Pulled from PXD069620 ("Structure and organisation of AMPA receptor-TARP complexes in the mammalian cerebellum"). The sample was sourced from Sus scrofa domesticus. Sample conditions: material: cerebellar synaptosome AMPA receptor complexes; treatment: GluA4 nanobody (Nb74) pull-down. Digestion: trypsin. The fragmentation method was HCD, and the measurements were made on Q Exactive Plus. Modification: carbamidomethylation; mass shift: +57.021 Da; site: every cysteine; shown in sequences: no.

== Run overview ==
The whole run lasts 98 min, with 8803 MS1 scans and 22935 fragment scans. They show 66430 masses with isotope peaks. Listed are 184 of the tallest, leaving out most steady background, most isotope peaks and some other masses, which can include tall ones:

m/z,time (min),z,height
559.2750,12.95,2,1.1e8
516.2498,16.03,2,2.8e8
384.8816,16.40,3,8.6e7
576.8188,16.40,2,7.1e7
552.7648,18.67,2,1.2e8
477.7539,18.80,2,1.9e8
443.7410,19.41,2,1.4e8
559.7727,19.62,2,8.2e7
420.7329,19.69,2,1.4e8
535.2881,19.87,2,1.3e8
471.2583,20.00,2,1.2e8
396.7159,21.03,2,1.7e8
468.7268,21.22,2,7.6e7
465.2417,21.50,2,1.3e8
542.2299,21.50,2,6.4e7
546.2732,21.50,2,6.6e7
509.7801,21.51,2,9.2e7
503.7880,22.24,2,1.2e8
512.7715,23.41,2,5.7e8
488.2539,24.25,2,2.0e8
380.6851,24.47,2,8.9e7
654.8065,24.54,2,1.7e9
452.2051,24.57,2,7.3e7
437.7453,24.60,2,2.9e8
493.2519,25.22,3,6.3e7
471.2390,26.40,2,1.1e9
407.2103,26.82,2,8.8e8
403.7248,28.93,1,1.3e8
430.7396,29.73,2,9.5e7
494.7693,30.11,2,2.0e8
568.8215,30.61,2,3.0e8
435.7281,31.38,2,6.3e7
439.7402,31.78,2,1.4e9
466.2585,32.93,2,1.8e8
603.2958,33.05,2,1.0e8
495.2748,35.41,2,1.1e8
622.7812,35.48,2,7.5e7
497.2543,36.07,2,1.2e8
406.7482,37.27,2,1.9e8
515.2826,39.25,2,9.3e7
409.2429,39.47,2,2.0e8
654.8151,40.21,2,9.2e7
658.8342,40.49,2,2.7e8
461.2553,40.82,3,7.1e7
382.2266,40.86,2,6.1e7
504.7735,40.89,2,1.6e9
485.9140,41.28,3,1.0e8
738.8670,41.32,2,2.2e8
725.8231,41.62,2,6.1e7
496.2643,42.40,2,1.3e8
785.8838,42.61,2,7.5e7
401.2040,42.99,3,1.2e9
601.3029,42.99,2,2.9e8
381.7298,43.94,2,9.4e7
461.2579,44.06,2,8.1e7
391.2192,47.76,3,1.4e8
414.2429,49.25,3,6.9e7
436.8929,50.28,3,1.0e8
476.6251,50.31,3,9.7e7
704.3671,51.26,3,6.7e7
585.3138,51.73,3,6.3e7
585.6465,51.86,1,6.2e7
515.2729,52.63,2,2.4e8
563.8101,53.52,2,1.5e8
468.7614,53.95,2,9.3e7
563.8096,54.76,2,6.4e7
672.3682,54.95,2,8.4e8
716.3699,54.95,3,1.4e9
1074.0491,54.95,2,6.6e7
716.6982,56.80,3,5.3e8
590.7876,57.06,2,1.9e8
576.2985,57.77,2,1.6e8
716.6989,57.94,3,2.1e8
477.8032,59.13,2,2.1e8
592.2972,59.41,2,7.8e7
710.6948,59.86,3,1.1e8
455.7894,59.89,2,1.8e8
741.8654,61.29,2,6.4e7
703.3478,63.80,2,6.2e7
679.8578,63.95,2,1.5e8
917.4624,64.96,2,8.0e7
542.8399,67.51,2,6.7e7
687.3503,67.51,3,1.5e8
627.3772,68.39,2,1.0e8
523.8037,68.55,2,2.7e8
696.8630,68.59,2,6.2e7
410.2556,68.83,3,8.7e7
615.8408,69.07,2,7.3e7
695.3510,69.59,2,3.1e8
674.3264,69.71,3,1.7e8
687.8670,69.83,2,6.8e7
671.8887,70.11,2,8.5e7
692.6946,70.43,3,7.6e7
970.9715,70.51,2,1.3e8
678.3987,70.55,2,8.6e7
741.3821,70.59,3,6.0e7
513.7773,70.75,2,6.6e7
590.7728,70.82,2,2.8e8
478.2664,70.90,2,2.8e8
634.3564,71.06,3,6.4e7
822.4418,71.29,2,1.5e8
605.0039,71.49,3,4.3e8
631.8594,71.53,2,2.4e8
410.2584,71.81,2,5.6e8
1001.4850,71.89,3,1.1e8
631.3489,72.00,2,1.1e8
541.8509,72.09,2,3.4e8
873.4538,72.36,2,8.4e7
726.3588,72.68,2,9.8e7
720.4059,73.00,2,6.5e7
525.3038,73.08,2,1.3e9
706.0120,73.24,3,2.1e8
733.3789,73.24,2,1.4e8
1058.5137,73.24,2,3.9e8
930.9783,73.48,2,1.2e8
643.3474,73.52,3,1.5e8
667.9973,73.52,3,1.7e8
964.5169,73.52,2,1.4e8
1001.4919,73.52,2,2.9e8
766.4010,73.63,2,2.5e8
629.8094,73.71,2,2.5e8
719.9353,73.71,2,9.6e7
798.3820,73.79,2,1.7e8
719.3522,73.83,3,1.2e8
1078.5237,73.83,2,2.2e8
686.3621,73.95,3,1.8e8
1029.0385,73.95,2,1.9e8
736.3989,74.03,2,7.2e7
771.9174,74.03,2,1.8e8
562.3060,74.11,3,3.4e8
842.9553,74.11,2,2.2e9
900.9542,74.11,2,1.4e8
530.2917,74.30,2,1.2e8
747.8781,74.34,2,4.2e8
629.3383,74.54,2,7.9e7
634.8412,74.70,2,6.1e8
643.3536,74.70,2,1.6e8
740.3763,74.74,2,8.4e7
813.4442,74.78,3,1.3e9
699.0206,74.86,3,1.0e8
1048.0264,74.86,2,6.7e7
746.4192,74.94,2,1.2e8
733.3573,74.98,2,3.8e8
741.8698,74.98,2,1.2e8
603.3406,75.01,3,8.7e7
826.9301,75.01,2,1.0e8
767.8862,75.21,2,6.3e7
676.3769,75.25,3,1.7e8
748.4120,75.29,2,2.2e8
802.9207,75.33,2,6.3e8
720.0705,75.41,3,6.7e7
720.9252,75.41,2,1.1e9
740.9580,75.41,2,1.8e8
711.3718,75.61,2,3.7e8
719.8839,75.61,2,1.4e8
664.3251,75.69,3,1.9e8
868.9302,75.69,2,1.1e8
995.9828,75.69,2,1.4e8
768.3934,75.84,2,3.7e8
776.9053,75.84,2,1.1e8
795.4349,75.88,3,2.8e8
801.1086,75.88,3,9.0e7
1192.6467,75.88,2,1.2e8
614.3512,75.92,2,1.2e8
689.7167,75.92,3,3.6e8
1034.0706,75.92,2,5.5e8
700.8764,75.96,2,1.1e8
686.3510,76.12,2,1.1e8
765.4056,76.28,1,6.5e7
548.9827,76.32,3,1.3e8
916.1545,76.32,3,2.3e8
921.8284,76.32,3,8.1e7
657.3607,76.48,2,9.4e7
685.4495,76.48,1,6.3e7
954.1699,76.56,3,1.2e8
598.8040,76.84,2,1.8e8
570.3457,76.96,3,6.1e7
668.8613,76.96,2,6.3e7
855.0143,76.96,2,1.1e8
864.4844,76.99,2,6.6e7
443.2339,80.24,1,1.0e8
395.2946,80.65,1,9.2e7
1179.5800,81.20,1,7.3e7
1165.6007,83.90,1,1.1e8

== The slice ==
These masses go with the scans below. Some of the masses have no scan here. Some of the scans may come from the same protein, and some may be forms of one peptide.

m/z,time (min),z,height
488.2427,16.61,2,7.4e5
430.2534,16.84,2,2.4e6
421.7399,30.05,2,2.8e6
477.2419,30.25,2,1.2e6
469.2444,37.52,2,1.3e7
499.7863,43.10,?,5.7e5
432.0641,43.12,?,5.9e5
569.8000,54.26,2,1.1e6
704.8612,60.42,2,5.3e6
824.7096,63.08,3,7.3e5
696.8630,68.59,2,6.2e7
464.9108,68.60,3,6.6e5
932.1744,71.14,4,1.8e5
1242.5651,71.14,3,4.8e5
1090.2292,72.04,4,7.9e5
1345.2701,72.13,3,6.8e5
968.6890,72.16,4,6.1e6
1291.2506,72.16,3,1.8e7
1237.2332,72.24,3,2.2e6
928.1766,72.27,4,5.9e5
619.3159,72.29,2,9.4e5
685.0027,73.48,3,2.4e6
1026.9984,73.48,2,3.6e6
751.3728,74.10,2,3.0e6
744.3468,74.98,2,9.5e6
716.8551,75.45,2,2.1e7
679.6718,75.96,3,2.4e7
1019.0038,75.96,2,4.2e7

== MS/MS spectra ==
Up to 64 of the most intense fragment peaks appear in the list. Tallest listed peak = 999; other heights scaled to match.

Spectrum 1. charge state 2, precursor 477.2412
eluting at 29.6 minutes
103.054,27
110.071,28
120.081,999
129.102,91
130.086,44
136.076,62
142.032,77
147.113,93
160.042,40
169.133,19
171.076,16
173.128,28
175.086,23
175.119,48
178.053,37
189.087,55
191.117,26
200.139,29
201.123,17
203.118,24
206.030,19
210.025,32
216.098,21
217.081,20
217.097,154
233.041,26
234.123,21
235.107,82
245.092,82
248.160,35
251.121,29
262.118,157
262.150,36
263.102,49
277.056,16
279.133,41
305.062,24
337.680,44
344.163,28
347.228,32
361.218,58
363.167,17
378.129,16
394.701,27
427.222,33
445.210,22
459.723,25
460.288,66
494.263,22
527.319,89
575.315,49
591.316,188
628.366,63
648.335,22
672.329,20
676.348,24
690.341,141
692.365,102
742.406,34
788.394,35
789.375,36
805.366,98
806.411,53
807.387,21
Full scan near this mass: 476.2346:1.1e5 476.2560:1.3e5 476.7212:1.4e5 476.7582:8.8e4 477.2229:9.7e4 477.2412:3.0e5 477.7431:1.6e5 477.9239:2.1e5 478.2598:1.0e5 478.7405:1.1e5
Call: FNTPM[+15.9949]VTK
Probability correct: 99%
Identified fragments: {"120.081": "immonium F", "129.102": "y1-H2O", "130.086": "y1-NH3", "147.113": "y1", "173.128": "internal-VT-CO", "201.123": "internal-VT", "216.098": "internal-NT", "234.123": "a2", "245.092": "b2-NH3", "248.160": "y2", "262.118": "b2", "337.680": "y6-H2O^2", "344.163": "internal-PM[+15.9949]V", "347.228": "y3", "363.167": "b3", "394.701": "y7-H2O^2", "445.210": "internal-TPM[+15.9949]V", "494.263": "y4", "527.319": "y5-CH4SO", "591.316": "y5", "628.366": "y6-CH4SO", "692.365": "y6", "742.406": "y7-CH4SO", "788.394": "y7-H2O", "806.411": "y7"}

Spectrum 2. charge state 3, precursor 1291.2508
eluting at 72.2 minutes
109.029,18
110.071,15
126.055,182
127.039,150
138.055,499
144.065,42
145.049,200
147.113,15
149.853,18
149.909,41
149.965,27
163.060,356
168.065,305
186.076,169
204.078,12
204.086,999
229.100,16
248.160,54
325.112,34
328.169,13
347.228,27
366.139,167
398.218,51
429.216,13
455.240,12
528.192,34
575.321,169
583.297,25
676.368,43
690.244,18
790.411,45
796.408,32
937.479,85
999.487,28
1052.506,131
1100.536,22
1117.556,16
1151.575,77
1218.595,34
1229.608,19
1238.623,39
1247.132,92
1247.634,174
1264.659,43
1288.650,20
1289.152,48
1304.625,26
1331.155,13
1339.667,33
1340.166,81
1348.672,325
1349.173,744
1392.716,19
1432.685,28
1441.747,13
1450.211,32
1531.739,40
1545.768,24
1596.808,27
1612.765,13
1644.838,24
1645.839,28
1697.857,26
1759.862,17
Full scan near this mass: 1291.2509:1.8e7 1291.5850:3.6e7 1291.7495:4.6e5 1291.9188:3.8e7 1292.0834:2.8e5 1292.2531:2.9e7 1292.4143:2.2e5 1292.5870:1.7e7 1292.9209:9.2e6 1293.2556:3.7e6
Call: FIHGGAN[+1378.4757]VTGFQLVDFNTPMVTK
Probability correct: 90%
Identified fragments: {"110.071": "immonium H", "138.055": "HexNAc fragment", "144.065": "HexNAc fragment", "147.113": "y1", "168.065": "HexNAc-2H2O", "186.076": "HexNAc-H2O", "204.086": "HexNAc", "229.100": "internal-PM", "248.160": "y2", "328.169": "internal-PMV", "347.228": "y3", "366.139": "HexHexNAc", "398.218": "b3", "429.216": "internal-TPMV", "455.240": "b4", "528.192": "Hex2HexNAc", "575.321": "y5", "583.297": "b6", "676.368": "y6", "790.411": "y7", "796.408": "b8", "937.479": "y8", "999.487": "b19-H2O^2", "1052.506": "y9", "1151.575": "y10", "1229.608": "b12", "1247.132": "Y0^2", "1247.634": "y11-NH3", "1264.659": "y11", "1348.672": "Y1^2", "1349.173": "Y1^2+i", "1392.716": "y12", "1441.747": "b14", "1450.211": "Y2^2", "1596.808": "y14", "1697.857": "y15"}

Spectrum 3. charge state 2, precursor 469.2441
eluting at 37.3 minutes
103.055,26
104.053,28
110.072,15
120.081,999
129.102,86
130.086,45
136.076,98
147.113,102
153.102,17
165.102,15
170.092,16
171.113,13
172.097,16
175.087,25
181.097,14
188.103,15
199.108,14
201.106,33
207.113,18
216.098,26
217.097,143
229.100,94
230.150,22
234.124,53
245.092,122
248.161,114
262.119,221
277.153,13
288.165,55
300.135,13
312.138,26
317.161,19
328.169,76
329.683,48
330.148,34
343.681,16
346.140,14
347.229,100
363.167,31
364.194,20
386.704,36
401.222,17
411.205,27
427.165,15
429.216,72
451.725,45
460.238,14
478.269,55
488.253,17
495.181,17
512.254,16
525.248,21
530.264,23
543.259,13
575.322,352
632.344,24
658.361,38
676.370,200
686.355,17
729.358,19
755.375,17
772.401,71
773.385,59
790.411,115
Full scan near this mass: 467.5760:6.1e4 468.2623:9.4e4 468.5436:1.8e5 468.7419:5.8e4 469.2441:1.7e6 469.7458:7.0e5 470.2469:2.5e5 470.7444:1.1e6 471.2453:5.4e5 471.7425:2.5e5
Against scan 1, this peptide measures about 15.99 Da lighter. Shared peaks include scan 1's b2, b3, y1, y2 and y3. Shifted by that mass: scan 1's y4 to 478.269, y5 to 575.322, y6 to 676.370, y7 to 790.411.
Call: FNTPMVTK
Probability correct: 99%
Identified fragments: {"104.053": "immonium M", "120.081": "immonium F", "129.102": "y1-H2O", "130.086": "y1-NH3", "147.113": "y1", "171.113": "internal-TP-CO", "181.097": "internal-TP-H2O", "188.103": "internal-NT-CO", "199.108": "internal-TP", "201.106": "internal-PM-CO", "216.098": "internal-NT", "229.100": "internal-PM", "230.150": "y2-H2O", "234.124": "a2", "245.092": "b2-NH3", "248.161": "y2", "262.119": "b2", "288.165": "y5^2", "312.138": "internal-TPM-H2O", "328.169": "internal-PMV", "329.683": "y6-H2O^2", "330.148": "internal-TPM", "346.140": "b3-NH3", "347.229": "y3", "363.167": "b3", "386.704": "y7-H2O^2", "429.216": "internal-TPMV", "460.238": "precursor-H2O^2", "478.269": "y4", "575.322": "y5", "658.361": "y6-H2O", "676.370": "y6", "772.401": "y7-H2O", "773.385": "y7-NH3", "790.411": "y7"}

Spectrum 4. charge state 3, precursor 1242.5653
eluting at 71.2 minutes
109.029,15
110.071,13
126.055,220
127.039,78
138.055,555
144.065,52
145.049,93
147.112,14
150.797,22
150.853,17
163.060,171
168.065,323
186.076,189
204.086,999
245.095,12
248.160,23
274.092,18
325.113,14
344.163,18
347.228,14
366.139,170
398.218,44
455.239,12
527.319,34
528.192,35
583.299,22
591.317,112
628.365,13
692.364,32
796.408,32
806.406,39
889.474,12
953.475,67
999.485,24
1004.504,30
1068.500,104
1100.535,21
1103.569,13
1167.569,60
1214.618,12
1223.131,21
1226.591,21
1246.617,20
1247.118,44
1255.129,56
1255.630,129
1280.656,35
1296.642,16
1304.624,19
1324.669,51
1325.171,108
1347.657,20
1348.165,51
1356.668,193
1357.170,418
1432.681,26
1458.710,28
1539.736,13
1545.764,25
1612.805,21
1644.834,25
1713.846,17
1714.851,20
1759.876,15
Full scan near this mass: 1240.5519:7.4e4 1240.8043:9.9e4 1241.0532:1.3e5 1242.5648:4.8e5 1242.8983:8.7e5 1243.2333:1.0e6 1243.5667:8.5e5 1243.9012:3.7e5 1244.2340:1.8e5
Call: FIHGGAN[+1216.4229]VTGFQLVDFNTPM[+15.9949]VTK
Probability correct: 90%
Identified fragments: {"110.071": "immonium H", "138.055": "HexNAc fragment", "144.065": "HexNAc fragment", "147.112": "y1", "168.065": "HexNAc-2H2O", "186.076": "HexNAc-H2O", "204.086": "HexNAc", "245.095": "internal-PM[+15.9949]", "248.160": "y2", "344.163": "internal-PM[+15.9949]V", "347.228": "y3", "366.139": "HexHexNAc", "398.218": "b3", "455.239": "b4", "527.319": "y5-CH4SO", "528.192": "Hex2HexNAc", "583.299": "b6", "591.317": "y5", "628.365": "y6-CH4SO", "692.364": "y6", "796.408": "b8", "806.406": "y7", "889.474": "y8-CH4SO", "953.475": "y8", "1004.504": "y9-CH4SO", "1068.500": "y9", "1103.569": "y10-CH4SO", "1167.569": "y10", "1255.129": "Y0^2", "1255.630": "Y0^2+i", "1280.656": "y11", "1324.669": "b13-H2O", "1356.668": "Y1^2", "1357.170": "Y1^2+i", "1612.805": "y14", "1713.846": "y15", "1714.851": "y15+i"}

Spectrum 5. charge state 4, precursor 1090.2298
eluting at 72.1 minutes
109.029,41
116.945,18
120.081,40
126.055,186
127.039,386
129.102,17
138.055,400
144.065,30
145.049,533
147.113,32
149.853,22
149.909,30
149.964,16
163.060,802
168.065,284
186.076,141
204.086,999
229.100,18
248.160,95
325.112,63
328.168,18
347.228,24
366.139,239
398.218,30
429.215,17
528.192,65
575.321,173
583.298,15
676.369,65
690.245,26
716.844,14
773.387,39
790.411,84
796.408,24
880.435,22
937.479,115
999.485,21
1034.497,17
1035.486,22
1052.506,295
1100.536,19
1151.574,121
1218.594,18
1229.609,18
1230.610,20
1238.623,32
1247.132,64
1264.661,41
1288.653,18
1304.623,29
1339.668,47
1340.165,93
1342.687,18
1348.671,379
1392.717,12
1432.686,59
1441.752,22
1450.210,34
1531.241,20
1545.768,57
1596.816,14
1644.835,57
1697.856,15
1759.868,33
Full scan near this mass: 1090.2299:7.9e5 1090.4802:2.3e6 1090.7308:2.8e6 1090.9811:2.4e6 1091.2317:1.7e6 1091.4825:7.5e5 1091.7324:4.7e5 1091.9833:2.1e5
Call: FIHGGAN[+1864.6342]VTGFQLVDFNTPMVTK
Probability correct: 90%
Identified fragments: {"120.081": "immonium F", "129.102": "y1-H2O", "138.055": "HexNAc fragment", "144.065": "HexNAc fragment", "147.113": "y1", "168.065": "HexNAc-2H2O", "186.076": "HexNAc-H2O", "204.086": "HexNAc", "229.100": "internal-PM", "248.160": "y2", "328.168": "internal-PMV", "347.228": "y3", "366.139": "HexHexNAc", "398.218": "b3", "429.215": "internal-TPMV", "528.192": "Hex2HexNAc", "575.321": "y5", "583.298": "b6", "676.369": "y6", "773.387": "y7-NH3", "790.411": "y7", "796.408": "b8", "880.435": "b9-NH3", "937.479": "y8", "1034.497": "y9-H2O", "1035.486": "y9-NH3", "1052.506": "y9", "1151.574": "y10", "1229.609": "b12", "1230.610": "b12+i", "1247.132": "Y0^2", "1264.661": "y11", "1342.687": "b13", "1348.671": "Y1^2", "1392.717": "y12", "1441.752": "b14", "1450.210": "Y2^2", "1531.241": "Y3^2", "1596.816": "y14", "1697.856": "y15"}

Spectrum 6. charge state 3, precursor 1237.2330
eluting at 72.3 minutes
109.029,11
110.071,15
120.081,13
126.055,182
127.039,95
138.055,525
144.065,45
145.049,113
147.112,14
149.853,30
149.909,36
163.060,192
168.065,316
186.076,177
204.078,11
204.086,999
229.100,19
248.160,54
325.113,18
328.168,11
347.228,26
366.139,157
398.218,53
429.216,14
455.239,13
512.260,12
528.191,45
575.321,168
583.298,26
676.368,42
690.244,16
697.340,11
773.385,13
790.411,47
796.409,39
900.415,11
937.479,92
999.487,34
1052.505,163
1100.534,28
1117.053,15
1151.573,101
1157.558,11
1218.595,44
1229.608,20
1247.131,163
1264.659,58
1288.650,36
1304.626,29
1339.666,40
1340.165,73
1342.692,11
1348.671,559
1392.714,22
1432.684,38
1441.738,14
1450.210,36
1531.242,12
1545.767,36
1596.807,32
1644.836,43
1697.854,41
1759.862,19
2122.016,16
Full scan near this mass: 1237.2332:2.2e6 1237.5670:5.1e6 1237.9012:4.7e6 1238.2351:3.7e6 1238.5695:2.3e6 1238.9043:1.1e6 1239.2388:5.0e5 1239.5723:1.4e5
Call: FIHGGAN[+1216.4229]VTGFQLVDFNTPMVTK
Probability correct: 90%
Identified fragments: {"110.071": "immonium H", "120.081": "immonium F", "138.055": "HexNAc fragment", "144.065": "HexNAc fragment", "147.112": "y1", "168.065": "HexNAc-2H2O", "186.076": "HexNAc-H2O", "204.086": "HexNAc", "229.100": "internal-PM", "248.160": "y2", "328.168": "internal-PMV", "347.228": "y3", "366.139": "HexHexNAc", "398.218": "b3", "429.216": "internal-TPMV", "455.239": "b4", "512.260": "b5", "528.191": "Hex2HexNAc", "575.321": "y5", "583.298": "b6", "676.368": "y6", "697.340": "b7", "773.385": "y7-NH3", "790.411": "y7", "796.409": "b8", "937.479": "y8", "999.487": "b19-H2O^2", "1052.505": "y9", "1117.053": "y21^2", "1151.573": "y10", "1229.608": "b12", "1247.131": "Y0^2", "1264.659": "y11", "1342.692": "b13", "1348.671": "Y1^2", "1392.714": "y12", "1450.210": "Y2^2", "1531.242": "Y3^2", "1596.807": "y14", "1697.854": "y15"}

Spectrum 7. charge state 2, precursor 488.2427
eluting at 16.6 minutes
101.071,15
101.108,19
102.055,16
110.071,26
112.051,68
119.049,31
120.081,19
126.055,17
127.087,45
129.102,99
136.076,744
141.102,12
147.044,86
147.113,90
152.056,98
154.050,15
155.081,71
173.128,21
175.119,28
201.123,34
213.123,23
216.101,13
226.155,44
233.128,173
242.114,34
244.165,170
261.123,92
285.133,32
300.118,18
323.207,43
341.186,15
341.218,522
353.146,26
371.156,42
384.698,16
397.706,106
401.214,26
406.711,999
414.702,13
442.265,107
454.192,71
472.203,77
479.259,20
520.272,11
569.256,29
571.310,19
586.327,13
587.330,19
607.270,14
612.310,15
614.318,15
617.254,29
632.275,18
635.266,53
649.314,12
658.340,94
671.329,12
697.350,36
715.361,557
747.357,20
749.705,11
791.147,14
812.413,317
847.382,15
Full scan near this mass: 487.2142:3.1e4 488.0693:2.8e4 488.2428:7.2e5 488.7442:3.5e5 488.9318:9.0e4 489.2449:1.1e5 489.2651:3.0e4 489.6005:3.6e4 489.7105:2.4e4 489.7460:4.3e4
Call: YPGSETPPK
Probability correct: 99%
Identified fragments: {"101.108": "immonium K", "102.055": "immonium E", "127.087": "internal-PG-CO", "129.102": "y1-H2O", "136.076": "immonium Y", "147.113": "y1", "155.081": "internal-PG", "213.123": "y4-NH3^2", "226.155": "y2-H2O", "233.128": "a2", "242.114": "internal-PGS", "244.165": "y2", "261.123": "b2", "323.207": "y3-H2O", "341.218": "y3", "371.156": "internal-PGSE", "397.706": "y8-H2O^2", "406.711": "y8^2", "442.265": "y4", "472.203": "internal-PGSET", "569.256": "internal-PGSETP", "571.310": "y5", "607.270": "a6", "617.254": "b6-H2O", "635.266": "b6", "658.340": "y6", "697.350": "y7-H2O", "715.361": "y7", "812.413": "y8"}

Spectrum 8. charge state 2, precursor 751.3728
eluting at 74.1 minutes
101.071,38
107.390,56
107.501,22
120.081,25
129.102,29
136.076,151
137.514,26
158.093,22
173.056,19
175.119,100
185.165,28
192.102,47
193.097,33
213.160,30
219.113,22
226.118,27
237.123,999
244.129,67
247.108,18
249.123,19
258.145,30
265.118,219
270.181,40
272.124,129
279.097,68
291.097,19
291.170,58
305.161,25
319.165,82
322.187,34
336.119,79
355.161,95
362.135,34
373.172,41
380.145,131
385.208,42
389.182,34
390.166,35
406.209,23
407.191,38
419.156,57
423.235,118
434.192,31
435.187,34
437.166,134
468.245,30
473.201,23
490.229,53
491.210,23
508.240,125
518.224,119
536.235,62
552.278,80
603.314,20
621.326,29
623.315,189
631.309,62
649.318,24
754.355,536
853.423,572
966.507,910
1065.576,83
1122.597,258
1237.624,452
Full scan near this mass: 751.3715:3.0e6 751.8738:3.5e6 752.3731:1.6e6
Call: TYDGVLVMAETFR
Probability correct: 99%
Identified fragments: {"120.081": "immonium F", "136.076": "immonium Y", "158.093": "y1-NH3", "173.056": "internal-DG", "175.119": "y1", "185.165": "internal-VL-CO", "213.160": "internal-VL", "237.123": "a2", "247.108": "b2-H2O", "249.123": "internal-TF", "265.118": "b2", "270.181": "internal-GVL", "272.124": "internal-DGV", "279.097": "internal-YD", "305.161": "y2-NH3", "322.187": "y2", "336.119": "internal-YDG", "362.135": "b3-H2O", "380.145": "b3", "385.208": "internal-DGVL", "406.209": "y3-NH3", "419.156": "b4-H2O", "423.235": "y3", "435.187": "internal-YDGV", "437.166": "b4", "508.240": "a5", "518.224": "b5-H2O", "536.235": "b5", "552.278": "y4", "621.326": "a6", "623.315": "y5", "631.309": "b6-H2O", "649.318": "b6", "754.355": "y6", "853.423": "y7", "966.507": "y8", "1065.576": "y9", "1122.597": "y10", "1237.624": "y11"}

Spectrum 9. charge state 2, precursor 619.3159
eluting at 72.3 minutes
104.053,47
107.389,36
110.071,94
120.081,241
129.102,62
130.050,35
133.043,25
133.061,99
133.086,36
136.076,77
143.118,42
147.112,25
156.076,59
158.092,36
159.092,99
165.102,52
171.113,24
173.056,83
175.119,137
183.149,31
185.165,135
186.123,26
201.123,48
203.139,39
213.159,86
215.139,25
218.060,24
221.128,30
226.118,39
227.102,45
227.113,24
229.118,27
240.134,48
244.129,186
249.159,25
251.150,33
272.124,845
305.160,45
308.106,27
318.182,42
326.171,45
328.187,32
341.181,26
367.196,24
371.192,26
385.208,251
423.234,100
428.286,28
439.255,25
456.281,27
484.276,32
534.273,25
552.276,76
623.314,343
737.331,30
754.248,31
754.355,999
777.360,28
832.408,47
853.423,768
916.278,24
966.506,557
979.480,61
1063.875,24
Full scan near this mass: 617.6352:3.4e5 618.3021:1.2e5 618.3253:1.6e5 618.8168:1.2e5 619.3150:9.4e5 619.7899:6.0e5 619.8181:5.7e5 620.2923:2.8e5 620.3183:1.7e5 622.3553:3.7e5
Relative to scan 8, the neutral mass is about 264.11 Da lighter. Recurring here: that scan's y1, y3, y4, y5, y6, y7 and y8. Shifted by that mass: that scan's b4 to 173.056 (b2 here), b5 to 272.124 (b3 here), b6 to 385.208 (b4 here).
Call: DGVLVMAETFR
Probability correct: 99%
Identified fragments: {"104.053": "immonium M", "120.081": "immonium F", "158.092": "y1-NH3", "173.056": "b2", "175.119": "y1", "185.165": "internal-VL-CO", "213.159": "internal-VL", "244.129": "a3", "272.124": "b3", "305.160": "y2-NH3", "367.196": "b4-H2O", "385.208": "b4", "423.234": "y3", "456.281": "a5", "484.276": "b5", "552.276": "y4", "623.314": "y5", "737.331": "y6-NH3", "754.355": "y6", "853.423": "y7", "966.506": "y8"}

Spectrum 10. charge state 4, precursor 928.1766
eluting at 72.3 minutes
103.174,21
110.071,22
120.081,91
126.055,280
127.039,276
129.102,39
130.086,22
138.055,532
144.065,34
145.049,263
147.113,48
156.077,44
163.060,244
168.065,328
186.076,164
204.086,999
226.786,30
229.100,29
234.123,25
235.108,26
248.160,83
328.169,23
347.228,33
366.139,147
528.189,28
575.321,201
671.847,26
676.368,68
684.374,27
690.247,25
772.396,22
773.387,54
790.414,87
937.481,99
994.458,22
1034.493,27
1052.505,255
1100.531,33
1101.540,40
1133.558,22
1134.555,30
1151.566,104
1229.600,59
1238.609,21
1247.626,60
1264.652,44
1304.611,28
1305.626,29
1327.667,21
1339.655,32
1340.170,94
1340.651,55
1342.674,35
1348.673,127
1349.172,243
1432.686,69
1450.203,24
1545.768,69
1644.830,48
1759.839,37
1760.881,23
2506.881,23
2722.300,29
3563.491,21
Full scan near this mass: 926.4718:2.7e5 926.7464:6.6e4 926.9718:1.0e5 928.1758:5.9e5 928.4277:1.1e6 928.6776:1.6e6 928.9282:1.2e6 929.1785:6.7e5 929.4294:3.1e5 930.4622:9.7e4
Call: FIHGGAN[+1216.4229]VTGFQLVDFNTPMVTK
Probability correct: 90%
Identified fragments: {"110.071": "immonium H", "120.081": "immonium F", "129.102": "y1-H2O", "130.086": "y1-NH3", "138.055": "HexNAc fragment", "144.065": "HexNAc fragment", "147.113": "y1", "168.065": "HexNAc-2H2O", "186.076": "HexNAc-H2O", "204.086": "HexNAc", "229.100": "internal-PM", "248.160": "y2", "328.169": "internal-PMV", "347.228": "y3", "366.139": "HexHexNAc", "528.189": "Hex2HexNAc", "575.321": "y5", "671.847": "b13^2", "676.368": "y6", "772.396": "y7-H2O", "773.387": "y7-NH3", "790.414": "y7", "937.481": "y8", "1034.493": "y9-H2O", "1052.505": "y9", "1101.540": "b11", "1133.558": "y10-H2O", "1134.555": "y10-NH3", "1151.566": "y10", "1229.600": "b12", "1247.626": "y11-NH3", "1264.652": "y11", "1342.674": "b13", "1348.673": "Y1^2", "1349.172": "Y1^2+i", "1450.203": "Y2^2"}

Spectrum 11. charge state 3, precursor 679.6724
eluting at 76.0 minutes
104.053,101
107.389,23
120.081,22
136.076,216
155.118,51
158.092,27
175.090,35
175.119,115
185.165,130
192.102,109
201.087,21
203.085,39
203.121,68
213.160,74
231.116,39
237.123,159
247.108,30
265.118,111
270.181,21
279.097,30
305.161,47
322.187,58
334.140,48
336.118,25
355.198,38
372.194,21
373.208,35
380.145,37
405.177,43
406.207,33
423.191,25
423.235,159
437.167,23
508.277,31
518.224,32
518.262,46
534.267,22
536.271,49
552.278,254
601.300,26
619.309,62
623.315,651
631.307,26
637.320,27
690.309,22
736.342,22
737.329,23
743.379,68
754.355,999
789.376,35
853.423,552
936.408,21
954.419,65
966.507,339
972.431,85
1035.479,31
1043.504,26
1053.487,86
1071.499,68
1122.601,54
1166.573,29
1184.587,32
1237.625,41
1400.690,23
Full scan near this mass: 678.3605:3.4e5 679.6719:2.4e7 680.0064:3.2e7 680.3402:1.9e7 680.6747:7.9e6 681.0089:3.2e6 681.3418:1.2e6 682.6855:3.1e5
Relative to scan 8, this peptide measures about 535.26 Da heavier. Shared peaks include scan 8's y3, y4, y5, y6, y7, y8, y10 and y11. Shifted by that mass: scan 8's b4 to 972.431 (b9 here), b5 to 1071.499 (b10 here), b6 to 1184.587 (b11 here).
Call: YTSALTYDGVLVMAETFR
Probability correct: 99%
Identified fragments: {"104.053": "immonium M", "120.081": "immonium F", "136.076": "immonium Y", "158.092": "y1-NH3", "175.090": "internal-MA-CO", "175.119": "y1", "185.165": "internal-VL-CO", "201.087": "internal-AE", "203.085": "internal-MA", "203.121": "internal-VM-CO", "213.160": "internal-VL", "231.116": "internal-VM", "237.123": "a2", "247.108": "b2-H2O", "265.118": "b2", "270.181": "internal-GVL", "279.097": "internal-YD", "305.161": "y2-NH3", "322.187": "y2", "334.140": "b3-H2O", "336.118": "internal-YDG", "373.208": "internal-TSAL", "380.145": "internal-TYD", "405.177": "b4-H2O", "406.207": "y3-NH3", "423.191": "b4", "423.235": "y3", "437.167": "internal-TYDG", "508.277": "a5", "518.262": "b5-H2O", "534.267": "y4-H2O", "536.271": "b5", "552.278": "y4", "623.315": "y5", "637.320": "b6", "736.342": "y6-H2O", "737.329": "y6-NH3", "754.355": "y6", "853.423": "y7", "954.419": "b9-H2O", "966.507": "y8", "972.431": "b9", "1043.504": "a10", "1053.487": "b10-H2O", "1071.499": "b10", "1122.601": "y10", "1166.573": "b11-H2O", "1184.587": "b11", "1237.625": "y11", "1400.690": "y12"}

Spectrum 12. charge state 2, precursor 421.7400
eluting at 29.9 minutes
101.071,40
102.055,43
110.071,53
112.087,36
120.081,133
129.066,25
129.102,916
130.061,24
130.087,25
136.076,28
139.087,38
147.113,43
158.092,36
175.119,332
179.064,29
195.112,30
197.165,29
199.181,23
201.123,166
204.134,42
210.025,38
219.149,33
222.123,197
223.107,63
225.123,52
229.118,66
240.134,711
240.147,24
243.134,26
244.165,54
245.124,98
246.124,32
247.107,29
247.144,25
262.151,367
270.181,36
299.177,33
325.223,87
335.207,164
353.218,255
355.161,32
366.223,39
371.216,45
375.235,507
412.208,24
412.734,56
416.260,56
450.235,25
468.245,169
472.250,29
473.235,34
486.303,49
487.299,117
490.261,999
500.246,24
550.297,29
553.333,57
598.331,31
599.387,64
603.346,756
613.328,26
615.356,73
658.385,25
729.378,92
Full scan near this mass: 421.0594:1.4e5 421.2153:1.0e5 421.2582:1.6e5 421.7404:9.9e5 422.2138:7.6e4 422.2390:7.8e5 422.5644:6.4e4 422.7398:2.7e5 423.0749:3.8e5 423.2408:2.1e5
Call: [-17.0265]-QKIDISR
Probability correct: 99%
Identified fragments: {"101.071": "immonium Q", "112.087": "immonium R-NH3", "158.092": "y1-NH3", "175.119": "y1", "201.123": "internal-IS", "222.123": "b2-H2O", "223.107": "b2-NH3", "229.118": "internal-ID", "240.134": "b2", "245.124": "y2-NH3", "262.151": "y2", "325.223": "a3", "335.207": "b3-H2O", "353.218": "b3", "366.223": "y6^2", "375.235": "y3", "412.734": "precursor-H2O^2", "450.235": "b4-H2O", "468.245": "b4", "472.250": "y4-H2O", "473.235": "y4-NH3", "490.261": "y4", "603.346": "y5"}

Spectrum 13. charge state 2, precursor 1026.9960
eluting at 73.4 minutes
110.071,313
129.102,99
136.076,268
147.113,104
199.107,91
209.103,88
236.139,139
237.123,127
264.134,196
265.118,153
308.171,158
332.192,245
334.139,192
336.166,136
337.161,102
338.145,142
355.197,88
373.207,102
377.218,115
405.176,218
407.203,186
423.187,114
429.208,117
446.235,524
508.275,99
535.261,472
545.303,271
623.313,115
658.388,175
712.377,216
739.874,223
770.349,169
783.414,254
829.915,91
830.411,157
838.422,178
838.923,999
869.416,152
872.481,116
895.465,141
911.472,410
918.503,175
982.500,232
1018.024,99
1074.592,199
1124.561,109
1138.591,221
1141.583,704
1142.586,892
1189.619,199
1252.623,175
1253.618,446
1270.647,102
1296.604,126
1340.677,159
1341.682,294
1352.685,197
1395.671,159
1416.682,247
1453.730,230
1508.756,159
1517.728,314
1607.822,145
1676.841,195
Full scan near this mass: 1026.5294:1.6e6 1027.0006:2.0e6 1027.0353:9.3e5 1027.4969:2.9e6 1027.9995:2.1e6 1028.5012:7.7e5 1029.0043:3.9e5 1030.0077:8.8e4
Against scan 11, the neutral mass is about 15.98 Da heavier. Shared peaks include that scan's b2, b4 and y5. Shifted by that mass: that scan's y6 to 770.349, y7 to 869.416, y8 to 982.500, y10 to 1138.591, y11 to 1253.618.
Call: YTSALTYDGVLVM[+15.9949]AETFR
Probability correct: 99%
Identified fragments: {"136.076": "immonium Y", "237.123": "a2", "265.118": "b2", "334.139": "b3-H2O", "373.207": "internal-TSAL", "405.176": "b4-H2O", "423.187": "b4", "623.313": "y5", "770.349": "y6", "869.416": "y7", "918.503": "y8-CH4SO", "982.500": "y8", "1074.592": "y10-CH4SO", "1138.591": "y10", "1189.619": "y11-CH4SO", "1253.618": "y11", "1352.685": "y12-CH4SO", "1416.682": "y12", "1453.730": "y13-CH4SO", "1517.728": "y13"}

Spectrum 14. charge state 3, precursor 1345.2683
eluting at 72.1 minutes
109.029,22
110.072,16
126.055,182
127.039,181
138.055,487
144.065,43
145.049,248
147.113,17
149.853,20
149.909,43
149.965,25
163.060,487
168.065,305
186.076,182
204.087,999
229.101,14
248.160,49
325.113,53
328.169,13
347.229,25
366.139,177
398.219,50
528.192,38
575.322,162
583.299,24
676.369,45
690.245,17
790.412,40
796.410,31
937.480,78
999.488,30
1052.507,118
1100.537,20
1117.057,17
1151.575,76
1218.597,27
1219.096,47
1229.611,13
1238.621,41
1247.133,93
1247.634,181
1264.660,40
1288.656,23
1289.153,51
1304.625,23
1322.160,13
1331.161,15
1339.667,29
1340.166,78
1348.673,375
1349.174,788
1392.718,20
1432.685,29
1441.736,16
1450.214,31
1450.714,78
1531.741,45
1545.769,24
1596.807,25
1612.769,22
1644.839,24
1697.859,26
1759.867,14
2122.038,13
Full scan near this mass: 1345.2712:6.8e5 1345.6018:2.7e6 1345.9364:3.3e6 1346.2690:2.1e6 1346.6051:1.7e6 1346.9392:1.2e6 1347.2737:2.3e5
Call: FIHGGAN[+1540.5285]VTGFQLVDFNTPMVTK
Probability correct: 90%
Identified fragments: {"110.072": "immonium H", "138.055": "HexNAc fragment", "144.065": "HexNAc fragment", "147.113": "y1", "168.065": "HexNAc-2H2O", "186.076": "HexNAc-H2O", "204.087": "HexNAc", "229.101": "internal-PM", "248.160": "y2", "328.169": "internal-PMV", "347.229": "y3", "366.139": "HexHexNAc", "398.219": "b3", "528.192": "Hex2HexNAc", "575.322": "y5", "583.299": "b6", "676.369": "y6", "790.412": "y7", "796.410": "b8", "937.480": "y8", "999.488": "b19-H2O^2", "1052.507": "y9", "1117.057": "y21^2", "1151.575": "y10", "1229.611": "b12", "1247.133": "Y0^2", "1247.634": "y11-NH3", "1264.660": "y11", "1348.673": "Y1^2", "1349.174": "Y1^2+i", "1392.718": "y12", "1450.214": "Y2^2", "1450.714": "Y2^2+i", "1596.807": "y14", "1697.859": "y15"}

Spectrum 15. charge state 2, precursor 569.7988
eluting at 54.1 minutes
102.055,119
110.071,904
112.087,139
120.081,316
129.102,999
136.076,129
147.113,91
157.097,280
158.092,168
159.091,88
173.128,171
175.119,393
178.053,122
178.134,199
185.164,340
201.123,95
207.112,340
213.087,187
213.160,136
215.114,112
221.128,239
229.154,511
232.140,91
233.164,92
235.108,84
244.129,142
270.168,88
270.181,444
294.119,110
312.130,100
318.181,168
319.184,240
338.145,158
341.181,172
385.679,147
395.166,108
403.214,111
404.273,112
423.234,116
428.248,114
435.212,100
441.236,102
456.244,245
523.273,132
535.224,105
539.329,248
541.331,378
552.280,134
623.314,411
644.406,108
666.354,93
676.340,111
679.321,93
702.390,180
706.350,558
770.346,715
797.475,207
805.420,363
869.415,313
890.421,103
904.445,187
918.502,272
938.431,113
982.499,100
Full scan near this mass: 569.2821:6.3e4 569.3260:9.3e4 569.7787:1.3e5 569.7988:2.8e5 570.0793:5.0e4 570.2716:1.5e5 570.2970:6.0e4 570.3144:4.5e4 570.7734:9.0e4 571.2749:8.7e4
Compared with scan 13, this peptide measures about 914.39 Da lighter. Shared peaks include that scan's y5, y6, y7 and y8.
Call: GVLVM[+15.9949]AETFR
Probability correct: 99%
Identified fragments: {"102.055": "immonium E", "112.087": "immonium R-NH3", "120.081": "immonium F", "129.102": "a2", "157.097": "b2", "158.092": "y1-NH3", "175.119": "y1", "270.181": "b3", "385.679": "y6^2", "403.214": "y7-CH4SO^2", "423.234": "y3", "435.212": "y7^2", "552.280": "y4", "623.314": "y5", "706.350": "y6-CH4SO", "770.346": "y6", "805.420": "y7-CH4SO", "869.415": "y7", "918.502": "y8-CH4SO", "982.499": "y8"}

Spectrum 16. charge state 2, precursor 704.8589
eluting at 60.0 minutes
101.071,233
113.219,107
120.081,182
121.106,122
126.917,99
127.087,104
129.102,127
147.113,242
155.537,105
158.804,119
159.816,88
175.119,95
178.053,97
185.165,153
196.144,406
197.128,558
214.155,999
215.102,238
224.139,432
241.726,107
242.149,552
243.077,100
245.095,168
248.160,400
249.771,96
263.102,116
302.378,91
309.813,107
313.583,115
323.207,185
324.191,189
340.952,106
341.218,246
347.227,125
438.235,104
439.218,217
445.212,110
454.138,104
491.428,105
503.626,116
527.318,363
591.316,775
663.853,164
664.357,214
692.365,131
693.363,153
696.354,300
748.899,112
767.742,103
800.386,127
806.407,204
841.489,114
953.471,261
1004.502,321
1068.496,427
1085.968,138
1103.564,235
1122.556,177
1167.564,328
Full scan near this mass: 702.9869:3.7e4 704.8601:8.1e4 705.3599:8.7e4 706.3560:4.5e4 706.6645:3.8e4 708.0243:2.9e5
Against scan 1, this peptide measures about 455.24 Da heavier. The peaks in common include scan 1's y1, y2, y3, y5, y6 and y7.
Call: QLVDFNTPM[+15.9949]VTK
Probability correct: 95%
Identified fragments: {"101.071": "a1", "120.081": "immonium F", "129.102": "y1-H2O", "147.113": "y1", "214.155": "a2", "215.102": "internal-VD", "224.139": "b2-H2O", "242.149": "b2", "245.095": "internal-PM[+15.9949]", "248.160": "y2", "263.102": "internal-DF", "323.207": "b3-H2O", "324.191": "b3-NH3", "341.218": "b3", "347.227": "y3", "438.235": "b4-H2O", "439.218": "b4-NH3", "445.212": "internal-TPM[+15.9949]V", "527.318": "y5-CH4SO", "591.316": "y5", "692.365": "y6", "800.386": "b7-H2O", "806.407": "y7", "953.471": "y8", "1004.502": "y9-CH4SO", "1068.496": "y9", "1103.564": "y10-CH4SO", "1167.564": "y10"}

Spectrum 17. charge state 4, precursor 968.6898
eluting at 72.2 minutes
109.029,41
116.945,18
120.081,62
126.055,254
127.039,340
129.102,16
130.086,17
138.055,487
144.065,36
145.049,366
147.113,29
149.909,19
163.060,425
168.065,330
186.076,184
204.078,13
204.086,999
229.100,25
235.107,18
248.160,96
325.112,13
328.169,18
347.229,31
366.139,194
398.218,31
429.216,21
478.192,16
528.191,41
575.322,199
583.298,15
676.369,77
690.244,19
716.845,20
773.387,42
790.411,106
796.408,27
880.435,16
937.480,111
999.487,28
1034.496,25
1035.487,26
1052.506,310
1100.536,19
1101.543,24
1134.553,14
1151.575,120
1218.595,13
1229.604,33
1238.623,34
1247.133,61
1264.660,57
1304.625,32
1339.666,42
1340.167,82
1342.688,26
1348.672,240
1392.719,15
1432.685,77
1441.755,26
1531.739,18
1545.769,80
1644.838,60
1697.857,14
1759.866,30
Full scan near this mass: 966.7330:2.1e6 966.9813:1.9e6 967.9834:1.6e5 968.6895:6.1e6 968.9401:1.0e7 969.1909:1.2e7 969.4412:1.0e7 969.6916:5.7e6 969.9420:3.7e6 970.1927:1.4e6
Call: FIHGGAN[+1378.4757]VTGFQLVDFNTPMVTK
Probability correct: 90%
Identified fragments: {"120.081": "immonium F", "129.102": "y1-H2O", "130.086": "y1-NH3", "138.055": "HexNAc fragment", "144.065": "HexNAc fragment", "147.113": "y1", "168.065": "HexNAc-2H2O", "186.076": "HexNAc-H2O", "204.086": "HexNAc", "229.100": "internal-PM", "248.160": "y2", "328.169": "internal-PMV", "347.229": "y3", "366.139": "HexHexNAc", "398.218": "b3", "429.216": "internal-TPMV", "478.192": "internal-DFNT", "528.191": "Hex2HexNAc", "575.322": "y5", "583.298": "b6", "676.369": "y6", "773.387": "y7-NH3", "790.411": "y7", "796.408": "b8", "880.435": "b9-NH3", "937.480": "y8", "999.487": "b19-H2O^2", "1034.496": "y9-H2O", "1035.487": "y9-NH3", "1052.506": "y9", "1101.543": "b11", "1134.553": "y10-NH3", "1151.575": "y10", "1229.604": "b12", "1247.133": "Y0^2", "1264.660": "y11", "1342.688": "b13", "1348.672": "Y1^2", "1392.719": "y12", "1441.755": "b14", "1697.857": "y15"}

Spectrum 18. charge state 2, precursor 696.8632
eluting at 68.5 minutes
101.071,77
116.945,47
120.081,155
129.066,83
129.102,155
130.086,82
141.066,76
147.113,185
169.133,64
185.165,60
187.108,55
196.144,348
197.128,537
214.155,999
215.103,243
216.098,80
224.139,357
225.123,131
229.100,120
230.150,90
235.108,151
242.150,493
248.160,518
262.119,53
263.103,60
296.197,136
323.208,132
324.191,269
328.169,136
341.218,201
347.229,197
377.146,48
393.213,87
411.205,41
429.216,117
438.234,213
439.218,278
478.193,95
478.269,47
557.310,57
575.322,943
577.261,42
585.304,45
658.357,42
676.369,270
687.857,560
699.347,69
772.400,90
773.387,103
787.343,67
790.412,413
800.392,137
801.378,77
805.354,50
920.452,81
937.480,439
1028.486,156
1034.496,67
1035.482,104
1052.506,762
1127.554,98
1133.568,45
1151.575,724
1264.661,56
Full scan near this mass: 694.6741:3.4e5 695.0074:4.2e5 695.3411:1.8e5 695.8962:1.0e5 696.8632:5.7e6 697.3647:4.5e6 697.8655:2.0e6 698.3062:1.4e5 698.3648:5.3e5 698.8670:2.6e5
Compared with scan 16, the neutral mass is about 15.99 Da lighter. The peaks in common include that scan's b2, b3, y1, y2 and y3. Moved by the same mass: that scan's y5 to 575.322, y6 to 676.369, y7 to 790.412, y8 to 937.480, y9 to 1052.506.
Call: QLVDFNTPMVTK
Probability correct: 99%
Identified fragments: {"101.071": "a1", "120.081": "immonium F", "129.102": "y1-H2O", "130.086": "y1-NH3", "147.113": "y1", "187.108": "internal-VD-CO", "214.155": "a2", "215.103": "internal-VD", "216.098": "internal-NT", "224.139": "b2-H2O", "225.123": "b2-NH3", "229.100": "internal-PM", "230.150": "y2-H2O", "235.108": "internal-DF-CO", "242.150": "b2", "248.160": "y2", "262.119": "internal-FN", "263.103": "internal-DF", "323.208": "b3-H2O", "324.191": "b3-NH3", "328.169": "internal-PMV", "341.218": "b3", "347.229": "y3", "377.146": "internal-DFN", "429.216": "internal-TPMV", "438.234": "b4-H2O", "439.218": "b4-NH3", "478.193": "internal-DFNT", "478.269": "y4", "557.310": "y5-H2O", "575.322": "y5", "585.304": "b5-H2O", "658.357": "y6-H2O", "676.369": "y6", "687.857": "precursor-H2O^2", "699.347": "b6-H2O", "772.400": "y7-H2O", "773.387": "y7-NH3", "790.412": "y7", "800.392": "b7-H2O", "801.378": "b7-NH3", "920.452": "y8-NH3", "937.480": "y8", "1028.486": "b9-H2O", "1034.496": "y9-H2O", "1035.482": "y9-NH3", "1052.506": "y9", "1127.554": "b10-H2O", "1133.568": "y10-H2O", "1151.575": "y10", "1264.661": "y11"}

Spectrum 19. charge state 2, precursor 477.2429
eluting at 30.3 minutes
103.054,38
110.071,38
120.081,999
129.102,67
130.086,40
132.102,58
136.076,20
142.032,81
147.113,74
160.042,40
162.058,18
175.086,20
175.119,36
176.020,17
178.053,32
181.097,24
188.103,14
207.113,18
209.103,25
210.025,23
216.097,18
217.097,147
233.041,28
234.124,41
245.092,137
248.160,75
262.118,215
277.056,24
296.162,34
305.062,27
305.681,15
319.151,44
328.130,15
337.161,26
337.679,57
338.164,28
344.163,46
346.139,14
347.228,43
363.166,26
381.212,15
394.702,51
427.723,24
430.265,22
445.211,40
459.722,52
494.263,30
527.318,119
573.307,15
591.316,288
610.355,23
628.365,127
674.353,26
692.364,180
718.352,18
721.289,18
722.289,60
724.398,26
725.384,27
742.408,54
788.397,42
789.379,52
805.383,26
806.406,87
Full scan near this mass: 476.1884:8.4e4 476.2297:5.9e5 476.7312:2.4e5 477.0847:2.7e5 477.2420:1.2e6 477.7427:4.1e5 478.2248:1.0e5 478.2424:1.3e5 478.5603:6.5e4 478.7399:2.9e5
Same precursor as scan 1. Recurring here: that scan's b3, y1, y2, y3, y4, y5, y6 and y7.
Call: FNTPM[+15.9949]VTK
Probability correct: 99%
Identified fragments: {"120.081": "immonium F", "129.102": "y1-H2O", "130.086": "y1-NH3", "147.113": "y1", "188.103": "internal-NT-CO", "216.097": "internal-NT", "234.124": "a2", "245.092": "b2-NH3", "248.160": "y2", "262.118": "b2", "296.162": "y5^2", "337.679": "y6-H2O^2", "344.163": "internal-PM[+15.9949]V", "346.139": "b3-NH3", "347.228": "y3", "363.166": "b3", "394.702": "y7-H2O^2", "430.265": "y4-CH4SO", "445.211": "internal-TPM[+15.9949]V", "494.263": "y4", "527.318": "y5-CH4SO", "573.307": "y5-H2O", "591.316": "y5", "628.365": "y6-CH4SO", "674.353": "y6-H2O", "692.364": "y6", "742.408": "y7-CH4SO", "788.397": "y7-H2O", "789.379": "y7-NH3", "806.406": "y7"}

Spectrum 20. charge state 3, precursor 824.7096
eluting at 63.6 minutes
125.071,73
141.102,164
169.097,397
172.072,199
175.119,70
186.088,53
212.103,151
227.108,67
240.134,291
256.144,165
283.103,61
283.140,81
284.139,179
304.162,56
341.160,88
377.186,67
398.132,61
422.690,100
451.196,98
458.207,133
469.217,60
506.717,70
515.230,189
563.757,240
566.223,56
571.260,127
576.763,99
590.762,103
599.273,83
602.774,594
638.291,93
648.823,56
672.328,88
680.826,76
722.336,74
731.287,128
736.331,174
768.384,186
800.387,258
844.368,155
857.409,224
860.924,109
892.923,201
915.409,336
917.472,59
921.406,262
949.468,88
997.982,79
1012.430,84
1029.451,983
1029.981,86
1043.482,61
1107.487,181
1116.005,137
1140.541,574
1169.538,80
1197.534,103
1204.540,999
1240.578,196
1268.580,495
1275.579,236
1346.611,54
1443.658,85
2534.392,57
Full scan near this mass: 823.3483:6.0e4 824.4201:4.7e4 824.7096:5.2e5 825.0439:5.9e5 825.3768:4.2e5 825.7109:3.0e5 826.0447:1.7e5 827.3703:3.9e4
Call: RGNAGDCLANPAAPWGQGIDM[+15.9949]ER
Probability correct: 99%
Identified fragments: {"141.102": "internal-PA-CO", "169.097": "internal-PA", "172.072": "internal-GN", "175.119": "y1", "186.088": "internal-NA", "212.103": "internal-NP", "240.134": "internal-PAA", "256.144": "internal-PW-CO", "283.140": "internal-ANP", "284.139": "internal-PW", "304.162": "y2", "341.160": "internal-PWG", "422.690": "b8^2", "451.196": "y3", "458.207": "b9^2", "469.217": "internal-PWGQ", "506.717": "b10-NH3^2", "515.230": "b10^2", "563.757": "b11^2", "566.223": "y4", "571.260": "b6", "590.762": "b12-NH3^2", "599.273": "b12^2", "602.774": "y10^2", "638.291": "y11^2", "672.328": "y6-CH4SO", "722.336": "y13^2", "731.287": "b7", "736.331": "y6", "800.387": "y7-CH4SO", "844.368": "b8", "857.409": "y8-CH4SO", "915.409": "b9", "921.406": "y8", "1012.430": "b10-NH3", "1029.451": "b10", "1043.482": "y9-CH4SO", "1107.487": "y9", "1140.541": "y10-CH4SO", "1197.534": "b12", "1204.540": "y10", "1240.578": "a13", "1268.580": "b13", "1275.579": "y11", "1346.611": "y12", "1443.658": "y13"}

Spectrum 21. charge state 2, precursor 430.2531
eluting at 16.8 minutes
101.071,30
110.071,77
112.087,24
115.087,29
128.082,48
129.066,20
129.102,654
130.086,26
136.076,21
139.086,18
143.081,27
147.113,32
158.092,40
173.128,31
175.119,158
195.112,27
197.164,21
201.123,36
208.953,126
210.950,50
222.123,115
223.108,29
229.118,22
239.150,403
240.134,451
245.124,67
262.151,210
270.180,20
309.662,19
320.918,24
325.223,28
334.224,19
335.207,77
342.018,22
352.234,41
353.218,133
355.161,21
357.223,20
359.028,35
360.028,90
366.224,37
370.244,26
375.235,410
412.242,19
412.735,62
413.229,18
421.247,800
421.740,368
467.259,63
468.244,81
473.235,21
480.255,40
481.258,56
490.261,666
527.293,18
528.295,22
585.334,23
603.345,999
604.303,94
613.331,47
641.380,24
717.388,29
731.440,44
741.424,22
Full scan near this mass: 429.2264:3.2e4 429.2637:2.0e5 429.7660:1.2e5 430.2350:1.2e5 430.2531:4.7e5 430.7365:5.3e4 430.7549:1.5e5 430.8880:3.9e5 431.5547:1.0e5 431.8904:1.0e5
Relative to scan 12, the neutral mass is about 17.03 Da heavier. Shared peaks include scan 12's y1, y2, y3, y4, y5 and y6^2. Shifted by that mass: that scan's b3 to 370.244.
Call: QKIDISR
Probability correct: 99%
Identified fragments: {"101.071": "a1", "112.087": "immonium R-NH3", "158.092": "y1-NH3", "173.128": "internal-IS-CO", "175.119": "y1", "201.123": "internal-IS", "229.118": "internal-ID", "239.150": "b2-H2O", "240.134": "b2-NH3", "245.124": "y2-NH3", "262.151": "y2", "352.234": "b3-H2O", "353.218": "b3-NH3", "357.223": "y3-H2O", "366.224": "y6^2", "370.244": "b3", "375.235": "y3", "421.247": "precursor-H2O^2", "421.740": "precursor-NH3^2", "467.259": "b4-H2O", "468.244": "b4-NH3", "473.235": "y4-NH3", "490.261": "y4", "585.334": "y5-H2O", "603.345": "y5", "731.440": "y6"}

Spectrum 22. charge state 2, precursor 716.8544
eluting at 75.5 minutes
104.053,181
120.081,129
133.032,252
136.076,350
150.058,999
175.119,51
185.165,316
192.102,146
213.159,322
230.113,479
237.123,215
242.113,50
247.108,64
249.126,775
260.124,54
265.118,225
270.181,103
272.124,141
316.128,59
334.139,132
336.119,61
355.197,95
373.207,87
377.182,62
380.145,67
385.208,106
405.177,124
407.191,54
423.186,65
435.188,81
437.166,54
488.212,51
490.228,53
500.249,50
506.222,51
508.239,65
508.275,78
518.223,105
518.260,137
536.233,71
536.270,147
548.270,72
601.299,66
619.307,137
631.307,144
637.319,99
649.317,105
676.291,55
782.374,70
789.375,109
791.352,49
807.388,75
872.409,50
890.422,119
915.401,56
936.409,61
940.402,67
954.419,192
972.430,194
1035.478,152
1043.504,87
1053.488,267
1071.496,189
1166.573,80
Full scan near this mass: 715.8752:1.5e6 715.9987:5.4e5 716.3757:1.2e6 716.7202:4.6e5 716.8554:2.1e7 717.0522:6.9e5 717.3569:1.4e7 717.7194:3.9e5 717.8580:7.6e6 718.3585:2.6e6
Relative to scan 11, the neutral mass is about 604.30 Da lighter. Recurring here: that scan's b2, b4, b5, b6, b9 and b10. Shifted by that mass: scan 11's y6 to 150.058 (y1 here), y7 to 249.126 (y2 here).
Call: YTSALTYDGVLVM
Probability correct: 99%
Identified fragments: {"104.053": "immonium M", "136.076": "immonium Y", "150.058": "y1", "185.165": "internal-VL-CO", "213.159": "internal-VL", "237.123": "a2", "242.113": "internal-TSA-H2O", "247.108": "b2-H2O", "249.126": "y2", "260.124": "internal-TSA", "265.118": "b2", "270.181": "internal-GVL", "272.124": "internal-DGV", "334.139": "b3-H2O", "336.119": "internal-YDG", "373.207": "internal-TSAL", "380.145": "internal-TYD", "385.208": "internal-DGVL", "405.177": "b4-H2O", "423.186": "b4", "435.188": "internal-YDGV", "437.166": "internal-TYDG", "508.275": "a5", "518.260": "b5-H2O", "536.270": "b5", "619.307": "b6-H2O", "637.319": "b6", "782.374": "b7-H2O", "915.401": "b8", "954.419": "b9-H2O", "972.430": "b9", "1043.504": "a10", "1053.488": "b10-H2O", "1071.496": "b10", "1166.573": "b11-H2O"}

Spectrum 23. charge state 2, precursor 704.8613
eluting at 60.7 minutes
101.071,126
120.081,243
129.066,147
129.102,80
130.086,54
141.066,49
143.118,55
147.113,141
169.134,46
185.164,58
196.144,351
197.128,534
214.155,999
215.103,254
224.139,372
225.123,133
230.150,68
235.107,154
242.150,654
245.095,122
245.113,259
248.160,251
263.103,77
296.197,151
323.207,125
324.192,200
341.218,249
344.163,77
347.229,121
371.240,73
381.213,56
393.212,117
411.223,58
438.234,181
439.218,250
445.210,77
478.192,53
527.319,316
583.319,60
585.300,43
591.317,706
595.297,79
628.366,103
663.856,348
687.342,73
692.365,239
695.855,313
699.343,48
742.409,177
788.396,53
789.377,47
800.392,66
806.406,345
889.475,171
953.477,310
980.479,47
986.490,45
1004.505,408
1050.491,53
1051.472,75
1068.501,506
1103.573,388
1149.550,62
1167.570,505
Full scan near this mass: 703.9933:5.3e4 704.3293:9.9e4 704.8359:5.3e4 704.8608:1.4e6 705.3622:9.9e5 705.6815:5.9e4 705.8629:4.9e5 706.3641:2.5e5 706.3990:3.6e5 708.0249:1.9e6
Same precursor as scan 16. Recurring here: that scan's y2, y3, y5, y6, y7, y8, y9 and y10.
Call: QLVDFNTPM[+15.9949]VTK
Probability correct: 95%
Identified fragments: {"101.071": "a1", "120.081": "immonium F", "129.102": "y1-H2O", "130.086": "y1-NH3", "147.113": "y1", "214.155": "a2", "215.103": "internal-VD", "224.139": "b2-H2O", "225.123": "b2-NH3", "230.150": "y2-H2O", "235.107": "internal-DF-CO", "242.150": "b2", "245.095": "internal-PM[+15.9949]", "248.160": "y2", "263.103": "internal-DF", "323.207": "b3-H2O", "324.192": "b3-NH3", "341.218": "b3", "344.163": "internal-PM[+15.9949]V", "347.229": "y3", "438.234": "b4-H2O", "439.218": "b4-NH3", "445.210": "internal-TPM[+15.9949]V", "478.192": "internal-DFNT", "527.319": "y5-CH4SO", "585.300": "b5-H2O", "591.317": "y5", "628.366": "y6-CH4SO", "692.365": "y6", "695.855": "precursor-H2O^2", "699.343": "b6-H2O", "742.409": "y7-CH4SO", "788.396": "y7-H2O", "789.377": "y7-NH3", "800.392": "b7-H2O", "806.406": "y7", "889.475": "y8-CH4SO", "953.477": "y8", "1004.505": "y9-CH4SO", "1050.491": "y9-H2O", "1051.472": "y9-NH3", "1068.501": "y9", "1103.573": "y10-CH4SO", "1149.550": "y10-H2O", "1167.570": "y10"}

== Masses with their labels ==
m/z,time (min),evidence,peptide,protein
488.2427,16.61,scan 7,YPGSETPPK,Glutamate receptor (A0A480ECV5)
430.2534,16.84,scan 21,QKIDISR,Glutamate receptor (A0A480ECV5)
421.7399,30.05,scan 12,[-17.0265]-QKIDISR,Glutamate receptor (A0A480ECV5)
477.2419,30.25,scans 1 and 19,FNTPM[+15.9949]VTK,Glutamate receptor (A0A480ECV5)
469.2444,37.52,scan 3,FNTPMVTK,Glutamate receptor (A0A480ECV5)
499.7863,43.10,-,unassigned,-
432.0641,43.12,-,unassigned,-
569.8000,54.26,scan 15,GVLVM[+15.9949]AETFR,Glutamate receptor (A0A480ECV5)
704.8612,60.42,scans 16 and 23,QLVDFNTPM[+15.9949]VTK,Glutamate receptor (A0A480ECV5)
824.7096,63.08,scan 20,RGNAGDCLANPAAPWGQGIDM[+15.9949]ER,Glutamate receptor (A0A480ECV5)
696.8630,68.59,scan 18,QLVDFNTPMVTK,Glutamate receptor (A0A480ECV5)
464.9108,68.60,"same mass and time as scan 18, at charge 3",QLVDFNTPMVTK,Glutamate receptor (A0A480ECV5)
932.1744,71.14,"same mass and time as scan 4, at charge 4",FIHGGAN[+1216.4229]VTGFQLVDFNTPM[+15.9949]VTK,Glutamate receptor (A0A480ECV5)
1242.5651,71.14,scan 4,FIHGGAN[+1216.4229]VTGFQLVDFNTPM[+15.9949]VTK,Glutamate receptor (A0A480ECV5)
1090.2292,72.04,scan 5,FIHGGAN[+1864.6342]VTGFQLVDFNTPMVTK,Glutamate receptor (A0A480ECV5)
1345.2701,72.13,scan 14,FIHGGAN[+1540.5285]VTGFQLVDFNTPMVTK,Glutamate receptor (A0A480ECV5)
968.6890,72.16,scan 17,FIHGGAN[+1378.4757]VTGFQLVDFNTPMVTK,Glutamate receptor (A0A480ECV5)
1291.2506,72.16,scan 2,FIHGGAN[+1378.4757]VTGFQLVDFNTPMVTK,Glutamate receptor (A0A480ECV5)
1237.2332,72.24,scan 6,FIHGGAN[+1216.4229]VTGFQLVDFNTPMVTK,Glutamate receptor (A0A480ECV5)
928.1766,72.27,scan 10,FIHGGAN[+1216.4229]VTGFQLVDFNTPMVTK,Glutamate receptor (A0A480ECV5)
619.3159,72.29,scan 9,DGVLVMAETFR,Glutamate receptor (A0A480ECV5)
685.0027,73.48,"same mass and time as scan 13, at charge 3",YTSALTYDGVLVM[+15.9949]AETFR,Glutamate receptor (A0A480ECV5)
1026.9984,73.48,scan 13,YTSALTYDGVLVM[+15.9949]AETFR,Glutamate receptor (A0A480ECV5)
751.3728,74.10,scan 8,TYDGVLVMAETFR,Glutamate receptor (A0A480ECV5)
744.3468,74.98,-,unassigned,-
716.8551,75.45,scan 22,YTSALTYDGVLVM,Glutamate receptor (A0A480ECV5)
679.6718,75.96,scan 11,YTSALTYDGVLVMAETFR,Glutamate receptor (A0A480ECV5)
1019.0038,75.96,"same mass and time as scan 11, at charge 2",YTSALTYDGVLVMAETFR,Glutamate receptor (A0A480ECV5)

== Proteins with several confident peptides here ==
- Scans 1, 2, 3, 4, 5, 6, 7, 8, 9, 10, 11, 12, 13, 14, 15, 16, 17, 18, 19, 20, 21, 22 and 23: 11 peptides of Glutamate receptor (A0A480ECV5). These scans cover residues 252-274, 287-313 and 318-347 of its 902 residues.